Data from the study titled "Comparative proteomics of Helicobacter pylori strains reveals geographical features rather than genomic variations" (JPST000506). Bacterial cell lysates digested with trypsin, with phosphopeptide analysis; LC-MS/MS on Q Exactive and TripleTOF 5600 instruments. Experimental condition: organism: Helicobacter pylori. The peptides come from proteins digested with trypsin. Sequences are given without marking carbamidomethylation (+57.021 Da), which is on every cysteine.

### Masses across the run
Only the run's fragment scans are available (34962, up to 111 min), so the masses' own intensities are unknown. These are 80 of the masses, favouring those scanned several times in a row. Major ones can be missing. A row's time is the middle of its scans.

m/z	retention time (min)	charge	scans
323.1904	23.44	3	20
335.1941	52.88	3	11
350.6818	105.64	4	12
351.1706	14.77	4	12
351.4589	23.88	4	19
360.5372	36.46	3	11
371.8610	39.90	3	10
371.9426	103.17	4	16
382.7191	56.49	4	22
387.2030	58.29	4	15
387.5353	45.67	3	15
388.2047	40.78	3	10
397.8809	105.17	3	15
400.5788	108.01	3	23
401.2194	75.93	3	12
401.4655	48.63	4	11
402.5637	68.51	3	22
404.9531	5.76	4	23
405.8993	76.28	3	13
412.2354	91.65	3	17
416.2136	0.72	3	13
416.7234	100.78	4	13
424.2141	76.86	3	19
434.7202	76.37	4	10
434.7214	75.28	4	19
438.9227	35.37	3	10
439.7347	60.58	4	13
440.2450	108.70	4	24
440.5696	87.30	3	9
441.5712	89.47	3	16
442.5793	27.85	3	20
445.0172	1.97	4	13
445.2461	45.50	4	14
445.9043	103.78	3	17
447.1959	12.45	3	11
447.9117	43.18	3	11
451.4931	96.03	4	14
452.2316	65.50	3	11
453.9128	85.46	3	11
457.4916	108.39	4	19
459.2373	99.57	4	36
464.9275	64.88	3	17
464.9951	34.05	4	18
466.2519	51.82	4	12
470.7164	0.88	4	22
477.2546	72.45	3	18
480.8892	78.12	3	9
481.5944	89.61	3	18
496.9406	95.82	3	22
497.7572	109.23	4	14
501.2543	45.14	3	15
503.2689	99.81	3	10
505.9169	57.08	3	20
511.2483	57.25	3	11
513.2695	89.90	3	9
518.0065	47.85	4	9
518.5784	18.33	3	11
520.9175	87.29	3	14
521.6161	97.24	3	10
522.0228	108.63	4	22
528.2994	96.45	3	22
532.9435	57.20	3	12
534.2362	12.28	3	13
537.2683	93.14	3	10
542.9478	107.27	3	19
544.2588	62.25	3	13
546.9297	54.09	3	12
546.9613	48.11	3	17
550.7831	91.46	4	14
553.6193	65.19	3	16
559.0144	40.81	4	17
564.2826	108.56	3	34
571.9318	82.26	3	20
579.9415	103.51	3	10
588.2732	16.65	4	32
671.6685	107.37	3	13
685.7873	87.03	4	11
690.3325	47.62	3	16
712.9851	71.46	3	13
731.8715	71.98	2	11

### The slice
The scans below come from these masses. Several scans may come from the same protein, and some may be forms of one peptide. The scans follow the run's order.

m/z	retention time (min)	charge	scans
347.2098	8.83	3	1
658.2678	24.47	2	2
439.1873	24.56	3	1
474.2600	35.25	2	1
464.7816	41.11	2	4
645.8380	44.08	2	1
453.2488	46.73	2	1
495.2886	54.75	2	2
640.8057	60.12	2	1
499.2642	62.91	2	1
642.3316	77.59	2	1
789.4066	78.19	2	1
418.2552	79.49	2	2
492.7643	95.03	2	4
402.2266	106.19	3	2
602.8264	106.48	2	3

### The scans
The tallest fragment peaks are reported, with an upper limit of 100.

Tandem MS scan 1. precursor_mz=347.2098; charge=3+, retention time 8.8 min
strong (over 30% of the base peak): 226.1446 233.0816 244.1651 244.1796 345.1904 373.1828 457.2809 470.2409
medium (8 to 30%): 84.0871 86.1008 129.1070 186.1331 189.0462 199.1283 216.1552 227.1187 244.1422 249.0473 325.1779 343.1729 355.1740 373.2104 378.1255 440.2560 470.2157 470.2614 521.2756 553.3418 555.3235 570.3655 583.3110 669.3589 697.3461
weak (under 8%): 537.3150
First choice: RSEPLNVPK
Assignment confidence: near certain, 99%
Source protein: a variant or close relative of Proline--tRNA ligase (proS, P56124)
Ions assigned: 227.1187 b2-NH3, 244.1422 b2, 244.1651 y2, 345.1904 a3, 355.1740 b3-H2O, 373.1828 b3, 440.2560 y4-NH3, 457.2809 y4, 470.2409 b4, 553.3418 y5-NH3, 555.3235 a5, 570.3655 y5, 583.3110 b5, 697.3461 b6

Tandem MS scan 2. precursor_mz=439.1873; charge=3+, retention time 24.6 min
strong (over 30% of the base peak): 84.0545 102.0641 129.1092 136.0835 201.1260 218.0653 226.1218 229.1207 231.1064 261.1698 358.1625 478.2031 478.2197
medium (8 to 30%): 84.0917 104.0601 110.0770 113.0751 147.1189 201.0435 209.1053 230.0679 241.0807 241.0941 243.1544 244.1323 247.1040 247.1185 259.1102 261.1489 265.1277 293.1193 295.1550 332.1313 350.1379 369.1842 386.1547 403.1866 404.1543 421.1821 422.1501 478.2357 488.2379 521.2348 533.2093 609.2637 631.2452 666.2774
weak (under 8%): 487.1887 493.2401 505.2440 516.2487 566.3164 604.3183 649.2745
First choice: VEEYEGMGCNK
Assignment confidence: near certain, 99%
Source protein: a variant or close relative of Catalase-related peroxidase (B0X64_05975, A0A4Y4XK06)
Ions assigned: 147.1189 y1, 201.1260 a2, 229.1207 b2, 244.1323 y2-NH3, 261.1489 y2, 332.1313 internal YEG-H2O, 350.1379 internal YEG, 358.1625 b3, 404.1543 y3-NH3, 421.1821 y3, 478.2031 y4, 493.2401 a4, 521.2348 b4, 609.2637 y5, 666.2774 y6

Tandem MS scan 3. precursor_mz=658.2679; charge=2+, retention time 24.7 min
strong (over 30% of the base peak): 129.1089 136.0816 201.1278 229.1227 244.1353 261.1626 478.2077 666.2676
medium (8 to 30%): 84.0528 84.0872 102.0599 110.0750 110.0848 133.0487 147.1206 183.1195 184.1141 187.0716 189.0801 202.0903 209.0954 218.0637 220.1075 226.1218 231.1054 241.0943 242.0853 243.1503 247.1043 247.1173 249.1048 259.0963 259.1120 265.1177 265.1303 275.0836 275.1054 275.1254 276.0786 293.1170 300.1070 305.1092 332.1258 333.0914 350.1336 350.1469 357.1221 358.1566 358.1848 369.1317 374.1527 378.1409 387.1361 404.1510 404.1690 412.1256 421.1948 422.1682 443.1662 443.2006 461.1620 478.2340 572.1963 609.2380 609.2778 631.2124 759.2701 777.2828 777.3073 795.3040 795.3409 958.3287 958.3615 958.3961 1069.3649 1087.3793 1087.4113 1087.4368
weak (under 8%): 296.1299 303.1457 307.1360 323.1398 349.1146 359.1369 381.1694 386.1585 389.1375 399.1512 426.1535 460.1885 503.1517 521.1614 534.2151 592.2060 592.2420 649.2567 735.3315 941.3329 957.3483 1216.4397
Same neutral mass as scan 2, in a different charge state and at about the same time. The peaks in common include that scan's b2, b3, y4 and y6.
First choice: VEEYEGMGCNK
Assignment confidence: near certain, 99%
Source protein: a variant or close relative of Catalase-related peroxidase (B0X64_05975, A0A4Y4XK06)
Ions assigned: 201.1278 a2, 229.1227 b2, 244.1353 y2-NH3, 261.1626 y2, 332.1258 internal YEG-H2O, 350.1336 internal YEG, 358.1566 b3, 389.1375 y7-H2O^2, 404.1510 y3-NH3, 421.1948 y3, 460.1885 y4-H2O, 461.1620 y4-NH3, 478.2077 y4, 592.2060 y5-NH3, 609.2380 y5, 649.2567 parent-H2O^2, 666.2676 y6, 777.3073 y7-H2O, 795.3040 y7, 941.3329 y8-NH3, 958.3615 y8, 1069.3649 y9-H2O, 1087.4113 y9, 1216.4397 y10

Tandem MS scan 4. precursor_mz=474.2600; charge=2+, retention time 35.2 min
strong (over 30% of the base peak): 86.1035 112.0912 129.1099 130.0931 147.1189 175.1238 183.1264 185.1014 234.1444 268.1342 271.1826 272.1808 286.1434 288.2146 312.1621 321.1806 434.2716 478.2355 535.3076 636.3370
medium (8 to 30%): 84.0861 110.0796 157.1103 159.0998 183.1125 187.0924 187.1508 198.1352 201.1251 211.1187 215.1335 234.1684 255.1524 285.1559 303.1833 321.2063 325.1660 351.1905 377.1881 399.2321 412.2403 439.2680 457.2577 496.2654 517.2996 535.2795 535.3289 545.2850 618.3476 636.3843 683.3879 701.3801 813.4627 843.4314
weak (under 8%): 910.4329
First choice: [-17.0265]-QVTTTISSK
Assignment confidence: near certain, 99%
Source protein: SabA N-terminal extracellular adhesion domain-containing protein (CV728_05800, A0A518YG26)
Ions assigned: 183.1125 a2, 234.1444 y2, 312.1621 b3, 321.1806 y3, 434.2716 y4, 517.2996 y5-H2O, 535.3076 y5, 618.3476 y6-H2O, 636.3370 y6

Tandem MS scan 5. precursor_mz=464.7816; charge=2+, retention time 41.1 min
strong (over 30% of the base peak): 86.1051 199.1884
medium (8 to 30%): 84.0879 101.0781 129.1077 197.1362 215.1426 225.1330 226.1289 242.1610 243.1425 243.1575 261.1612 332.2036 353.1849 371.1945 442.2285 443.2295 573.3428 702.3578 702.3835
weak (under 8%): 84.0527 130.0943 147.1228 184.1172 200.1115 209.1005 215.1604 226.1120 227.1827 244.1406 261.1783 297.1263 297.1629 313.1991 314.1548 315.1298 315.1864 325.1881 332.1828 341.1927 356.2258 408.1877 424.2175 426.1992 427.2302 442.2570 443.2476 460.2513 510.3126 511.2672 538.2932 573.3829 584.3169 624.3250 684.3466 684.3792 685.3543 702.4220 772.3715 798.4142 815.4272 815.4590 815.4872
First choice: IIELQANK
Assignment confidence: near certain, 99%
Source protein: 3-hydroxyacyl-[acyl-carrier-protein] dehydratase FabZ (fabZ, O25928)
Ions assigned: 199.1884 a2, 227.1827 b2, 244.1406 y2-NH3, 261.1612 y2, 314.1548 internal QAN, 332.1828 y3, 353.1849 internal ELQ-H2O, 356.2258 b3, 371.1945 internal ELQ, 427.2302 internal LQAN, 442.2285 internal ELQA, 443.2295 y4-NH3, 460.2513 y4, 573.3428 y5, 684.3792 y6-H2O, 685.3543 y6-NH3, 702.3835 y6, 798.4142 y7-NH3, 815.4590 y7

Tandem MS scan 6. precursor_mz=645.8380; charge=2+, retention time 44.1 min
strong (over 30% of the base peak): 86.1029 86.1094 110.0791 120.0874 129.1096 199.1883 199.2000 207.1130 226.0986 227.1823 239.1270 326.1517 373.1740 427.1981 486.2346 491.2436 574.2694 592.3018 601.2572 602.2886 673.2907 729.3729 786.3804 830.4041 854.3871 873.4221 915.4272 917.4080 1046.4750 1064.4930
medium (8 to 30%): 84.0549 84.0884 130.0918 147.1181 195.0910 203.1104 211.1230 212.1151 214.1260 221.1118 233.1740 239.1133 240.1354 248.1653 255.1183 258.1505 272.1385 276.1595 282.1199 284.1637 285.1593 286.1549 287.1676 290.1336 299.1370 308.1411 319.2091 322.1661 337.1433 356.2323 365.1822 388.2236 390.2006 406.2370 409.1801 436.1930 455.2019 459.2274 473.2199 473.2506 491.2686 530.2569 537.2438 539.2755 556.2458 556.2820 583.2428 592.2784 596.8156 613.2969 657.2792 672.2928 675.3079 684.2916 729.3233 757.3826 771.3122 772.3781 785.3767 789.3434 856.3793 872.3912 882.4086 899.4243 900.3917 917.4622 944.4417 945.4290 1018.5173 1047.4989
First choice: ILFSTHTTNEK
Assignment confidence: near certain, 99%
Source protein: Homoserine dehydrogenase (hom, Q9ZL20)
Ions assigned: 130.0918 y1-NH3, 147.1181 y1, 199.1883 a2, 227.1823 b2, 258.1505 y2-H2O, 276.1595 y2, 308.1411 internal STH-H2O, 326.1517 internal STH, 356.2323 b3-H2O, 365.1822 y6^2, 373.1740 y3-NH3, 390.2006 y3, 427.1981 internal STHT, 459.2274 y8^2, 473.2199 internal FSTH, 473.2506 y4-H2O, 491.2436 y4, 574.2694 y5-H2O, 592.3018 y5, 729.3729 y6, 830.4041 y7, 899.4243 y8-H2O, 900.3917 y8-NH3, 917.4080 y8, 1046.4750 y9-H2O, 1047.4989 y9-NH3, 1064.4930 y9

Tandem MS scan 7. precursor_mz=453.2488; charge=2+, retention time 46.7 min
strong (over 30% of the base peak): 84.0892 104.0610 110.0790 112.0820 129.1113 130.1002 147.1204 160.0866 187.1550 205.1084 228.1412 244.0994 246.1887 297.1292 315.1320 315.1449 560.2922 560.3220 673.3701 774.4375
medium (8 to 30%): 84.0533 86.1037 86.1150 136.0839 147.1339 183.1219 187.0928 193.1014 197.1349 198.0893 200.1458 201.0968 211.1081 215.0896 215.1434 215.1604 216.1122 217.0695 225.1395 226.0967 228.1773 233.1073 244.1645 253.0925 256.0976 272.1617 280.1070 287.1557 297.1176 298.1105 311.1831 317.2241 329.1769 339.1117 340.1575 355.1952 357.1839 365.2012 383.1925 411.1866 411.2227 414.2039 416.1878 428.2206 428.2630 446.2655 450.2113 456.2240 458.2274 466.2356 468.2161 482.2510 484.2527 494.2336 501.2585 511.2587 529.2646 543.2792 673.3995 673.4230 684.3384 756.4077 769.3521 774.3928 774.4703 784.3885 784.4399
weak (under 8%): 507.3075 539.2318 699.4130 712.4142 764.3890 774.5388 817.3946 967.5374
First choice: MTLNEAVK
Assignment confidence: near certain, 99%
Source protein: Ferrous iron transporter FeoA-like domain-containing protein (AM496_04435, A0ABD4B5L1)
Ions assigned: 147.1204 y1, 205.1084 a2, 215.0896 b2-H2O, 228.1773 y2-H2O, 233.1073 b2, 246.1887 y2, 317.2241 y3, 428.2630 y4-H2O, 446.2655 y4, 543.2792 y5-NH3, 560.2922 y5, 673.3995 y6, 756.4077 y7-H2O, 774.4375 y7

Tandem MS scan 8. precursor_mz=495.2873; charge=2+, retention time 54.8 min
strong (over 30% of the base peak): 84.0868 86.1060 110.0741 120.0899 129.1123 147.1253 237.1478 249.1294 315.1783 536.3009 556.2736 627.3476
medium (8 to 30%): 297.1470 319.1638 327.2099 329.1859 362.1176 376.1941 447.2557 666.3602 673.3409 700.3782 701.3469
First choice: unknown

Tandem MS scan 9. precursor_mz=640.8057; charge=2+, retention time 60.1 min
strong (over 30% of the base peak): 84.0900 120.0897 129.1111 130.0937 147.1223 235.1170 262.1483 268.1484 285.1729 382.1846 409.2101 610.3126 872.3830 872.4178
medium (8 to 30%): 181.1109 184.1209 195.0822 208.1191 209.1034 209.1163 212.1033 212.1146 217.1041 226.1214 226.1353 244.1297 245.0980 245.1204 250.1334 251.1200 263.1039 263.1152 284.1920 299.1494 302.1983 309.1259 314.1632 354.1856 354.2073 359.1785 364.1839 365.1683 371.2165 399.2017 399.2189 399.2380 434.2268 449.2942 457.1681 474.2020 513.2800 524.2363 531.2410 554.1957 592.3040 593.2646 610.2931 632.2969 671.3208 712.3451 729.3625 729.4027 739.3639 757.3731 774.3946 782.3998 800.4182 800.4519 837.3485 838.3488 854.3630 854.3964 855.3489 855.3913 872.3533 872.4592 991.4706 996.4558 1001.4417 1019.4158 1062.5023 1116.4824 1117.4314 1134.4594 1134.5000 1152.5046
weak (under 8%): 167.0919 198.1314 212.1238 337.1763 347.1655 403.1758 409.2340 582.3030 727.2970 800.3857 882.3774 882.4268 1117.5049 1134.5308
First choice: QRNPNFDFDK
Assignment confidence: near certain, 99%
Source protein: Putative peptidyl-prolyl cis-trans isomerase HP_0175 (HP_0175, P56112) (or a close relative)
Ions assigned: 129.1111 immonium R, 244.1297 y2-H2O, 245.1204 y2-NH3, 262.1483 y2, 268.1484 b2-NH3, 285.1729 b2, 359.1785 internal PNF, 371.2165 a3, 382.1846 b3-NH3, 399.2017 b3, 409.2101 y3, 474.2020 internal PNFD, 524.2363 y4, 592.3040 b5-H2O, 593.2646 b5-NH3, 610.3126 b5, 632.2969 parent-NH3^2, 671.3208 y5, 739.3639 b6-H2O, 757.3731 b6, 854.3964 b7-H2O, 855.3913 b7-NH3, 872.4178 b7, 882.3774 y7, 996.4558 y8, 1001.4417 b8-H2O, 1116.4824 b9-H2O, 1117.5049 b9-NH3, 1134.5000 b9, 1134.5308 y9-H2O, 1152.5046 y9

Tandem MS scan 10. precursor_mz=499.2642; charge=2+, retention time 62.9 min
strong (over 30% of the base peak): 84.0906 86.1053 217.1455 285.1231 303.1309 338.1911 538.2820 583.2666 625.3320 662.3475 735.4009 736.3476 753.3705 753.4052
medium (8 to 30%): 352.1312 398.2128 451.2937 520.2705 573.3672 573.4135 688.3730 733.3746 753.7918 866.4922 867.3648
First choice: MIQSSLYR
Assignment confidence: near certain, 99%
Source protein: Transcription-repair-coupling factor (mfd, A0AB74KP71)
Ions assigned: 217.1455 a2, 285.1231 internal QSS-H2O, 303.1309 internal QSS, 338.1911 y2, 625.3320 y5, 735.4009 y6-H2O, 753.4052 y6, 866.4922 y7

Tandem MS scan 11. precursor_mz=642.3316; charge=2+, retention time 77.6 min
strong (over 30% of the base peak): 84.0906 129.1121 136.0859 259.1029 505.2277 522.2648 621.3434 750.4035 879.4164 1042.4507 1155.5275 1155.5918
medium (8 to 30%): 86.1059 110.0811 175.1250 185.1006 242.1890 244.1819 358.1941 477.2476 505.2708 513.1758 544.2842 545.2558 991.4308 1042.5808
First choice: KLYEEVPSYR
Assignment confidence: near certain, 99%
Source protein: Catalase-related peroxidase (B0X64_05975, A0A4Y4XK06)
Ions assigned: 129.1121 immonium R, 175.1250 y1, 242.1890 b2, 505.2277 y4-NH3, 522.2648 y4, 621.3434 y5, 750.4035 y6, 879.4164 y7, 1042.4507 y8, 1155.5918 y9

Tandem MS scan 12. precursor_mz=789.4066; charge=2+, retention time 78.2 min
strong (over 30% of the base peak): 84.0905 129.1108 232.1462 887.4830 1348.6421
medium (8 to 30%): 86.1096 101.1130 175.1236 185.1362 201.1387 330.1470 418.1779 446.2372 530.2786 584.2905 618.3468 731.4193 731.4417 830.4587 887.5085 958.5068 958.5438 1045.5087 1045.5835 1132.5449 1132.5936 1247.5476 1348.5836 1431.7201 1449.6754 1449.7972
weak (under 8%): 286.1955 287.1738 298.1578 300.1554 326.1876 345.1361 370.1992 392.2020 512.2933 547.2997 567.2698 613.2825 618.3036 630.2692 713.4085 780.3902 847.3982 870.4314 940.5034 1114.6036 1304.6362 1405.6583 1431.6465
First choice: KTTDSSAGVLATVDGR
Assignment confidence: near certain, 99%
Source protein: Putative peptidyl-prolyl cis-trans isomerase HP_0175 (HP_0175, P56112)
Ions assigned: 175.1236 y1, 232.1462 y2, 330.1470 y3-NH3, 446.2372 b4, 530.2786 y5-NH3, 547.2997 y5, 618.3036 y6, 713.4085 y7-H2O, 731.4193 y7, 780.3902 parent-H2O^2, 830.4587 y8, 847.3982 b9, 887.4830 y9, 940.5034 y10-H2O, 958.5438 y10, 1045.5835 y11, 1114.6036 b12-H2O, 1132.5936 b12, 1348.6421 y14, 1431.7201 y15-H2O, 1449.6754 y15

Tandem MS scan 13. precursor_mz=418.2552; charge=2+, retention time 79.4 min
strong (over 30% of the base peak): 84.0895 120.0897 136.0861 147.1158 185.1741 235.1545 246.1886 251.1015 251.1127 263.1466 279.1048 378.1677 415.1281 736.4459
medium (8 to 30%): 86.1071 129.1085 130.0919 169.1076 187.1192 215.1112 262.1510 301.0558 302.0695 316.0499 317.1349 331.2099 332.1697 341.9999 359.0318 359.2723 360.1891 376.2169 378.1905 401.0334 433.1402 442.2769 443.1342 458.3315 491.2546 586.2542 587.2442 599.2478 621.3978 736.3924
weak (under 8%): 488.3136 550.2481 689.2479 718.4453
First choice: VDYVIVK
Assignment confidence: near certain, 99%
Source protein: GMP reductase (guaC, A0AB37V2U6)
Ions assigned: 130.0919 y1-NH3, 147.1158 y1, 215.1112 b2, 246.1886 y2, 359.2723 y3, 360.1891 y6-NH3^2, 378.1677 b3, 458.3315 y4, 491.2546 internal DYVI, 621.3978 y5, 718.4453 y6-H2O, 736.4459 y6

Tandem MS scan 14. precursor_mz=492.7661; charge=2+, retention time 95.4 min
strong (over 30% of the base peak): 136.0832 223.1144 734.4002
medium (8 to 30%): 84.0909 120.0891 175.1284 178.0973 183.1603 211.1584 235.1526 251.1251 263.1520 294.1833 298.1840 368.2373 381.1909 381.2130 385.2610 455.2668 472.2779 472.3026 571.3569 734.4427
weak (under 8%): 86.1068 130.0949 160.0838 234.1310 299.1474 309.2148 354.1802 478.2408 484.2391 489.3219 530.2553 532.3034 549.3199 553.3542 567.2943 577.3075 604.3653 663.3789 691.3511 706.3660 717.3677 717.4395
First choice: SYYVSPLR
Assignment confidence: near certain, 99%
Source protein: Toxin (F7218_05675, A0A7K1P1H8)
Ions assigned: 223.1144 a2, 368.2373 y3-NH3, 385.2610 y3, 455.2668 y4-NH3, 472.2779 y4, 484.2391 parent-NH3^2, 553.3542 y5-H2O, 571.3569 y5, 717.3677 y6-NH3, 734.4002 y6

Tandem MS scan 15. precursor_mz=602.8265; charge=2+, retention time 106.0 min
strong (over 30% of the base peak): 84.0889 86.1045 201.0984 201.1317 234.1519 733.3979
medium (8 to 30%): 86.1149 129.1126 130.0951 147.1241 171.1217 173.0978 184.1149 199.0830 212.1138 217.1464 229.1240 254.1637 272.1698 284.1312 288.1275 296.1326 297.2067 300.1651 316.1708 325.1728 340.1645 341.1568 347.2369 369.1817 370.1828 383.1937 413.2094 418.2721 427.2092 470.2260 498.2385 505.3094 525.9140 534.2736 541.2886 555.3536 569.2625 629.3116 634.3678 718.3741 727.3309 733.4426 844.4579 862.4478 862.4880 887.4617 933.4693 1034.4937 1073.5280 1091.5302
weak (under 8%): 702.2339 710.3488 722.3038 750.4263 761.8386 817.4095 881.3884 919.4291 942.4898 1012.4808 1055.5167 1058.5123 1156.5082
First choice: IGTAEVESAISK
Assignment confidence: near certain, 99%
Source protein: Acetyl-coenzyme A synthetase (acsA, O25686)
Ions assigned: 234.1519 y2, 272.1698 b3, 347.2369 y3, 418.2721 y4, 505.3094 y5, 634.3678 y6, 733.3979 y7, 844.4579 y8-H2O, 862.4478 y8, 933.4693 y9, 1058.5123 b11, 1073.5280 y11-H2O, 1091.5302 y11

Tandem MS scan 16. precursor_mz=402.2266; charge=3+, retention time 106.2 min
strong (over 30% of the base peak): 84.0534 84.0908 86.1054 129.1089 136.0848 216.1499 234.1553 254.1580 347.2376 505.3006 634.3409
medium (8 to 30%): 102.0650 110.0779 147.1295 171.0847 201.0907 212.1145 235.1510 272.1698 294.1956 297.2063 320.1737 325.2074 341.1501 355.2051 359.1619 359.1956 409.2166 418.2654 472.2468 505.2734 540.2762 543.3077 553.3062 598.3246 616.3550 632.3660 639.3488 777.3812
Same neutral mass as scan 15, at another charge and at about the same time. Shared peaks include scan 15's b3, y2, y3, y4 and y5.
First choice: IGTAEVESAISK
Assignment confidence: near certain, 99%
Source protein: Acetyl-coenzyme A synthetase (acsA, O25686)
Ions assigned: 234.1553 y2, 254.1580 b3-H2O, 272.1698 b3, 347.2376 y3, 359.1619 internal GTAE, 359.1956 internal SAIS, 418.2654 y4, 472.2468 b5, 505.3006 y5, 553.3062 b6-H2O, 616.3550 y6-H2O, 634.3409 y6

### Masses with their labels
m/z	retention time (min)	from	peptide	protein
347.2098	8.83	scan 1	RSEPLNVPK	a variant or close relative of proS
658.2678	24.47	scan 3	VEEYEGMGCNK	a variant or close relative of Catalase-related peroxidase (A0A4Y4XK06)
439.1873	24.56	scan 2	VEEYEGMGCNK	a variant or close relative of Catalase-related peroxidase (A0A4Y4XK06)
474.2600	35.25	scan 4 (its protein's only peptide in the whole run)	[-17.0265]-QVTTTISSK	SabA N-terminal extracellular adhesion domain-containing protein (A0A518YG26) (rests on one peptide)
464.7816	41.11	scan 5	IIELQANK	fabZ
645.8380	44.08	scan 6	ILFSTHTTNEK	hom
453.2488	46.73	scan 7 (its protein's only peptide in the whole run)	MTLNEAVK	Ferrous iron transporter FeoA-like domain-containing protein (A0ABD4B5L1) (rests on one peptide)
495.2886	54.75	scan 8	unknown	-
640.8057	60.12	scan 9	QRNPNFDFDK	HP_0175 (or a close relative)
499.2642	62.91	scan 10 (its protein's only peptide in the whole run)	MIQSSLYR	mfd (rests on one peptide)
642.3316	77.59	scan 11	KLYEEVPSYR	Catalase-related peroxidase (A0A4Y4XK06)
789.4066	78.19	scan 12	KTTDSSAGVLATVDGR	HP_0175
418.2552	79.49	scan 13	VDYVIVK	guaC
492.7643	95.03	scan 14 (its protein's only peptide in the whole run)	SYYVSPLR	Toxin (A0A7K1P1H8) (rests on one peptide)
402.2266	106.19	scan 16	IGTAEVESAISK	acsA
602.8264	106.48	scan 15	IGTAEVESAISK	acsA

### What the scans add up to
- Scans 2, 3 and 11: 2 peptides of Catalase-related peroxidase (B0X64_05975, A0A4Y4XK06) or of its close relatives.
- Scans 9 and 12: 2 peptides of Putative peptidyl-prolyl cis-trans isomerase HP_0175 (HP_0175, P56112). These scans cover residues 36-51 and 63-72 of its 299 residues. 1 of the peptides could also come from a close relative.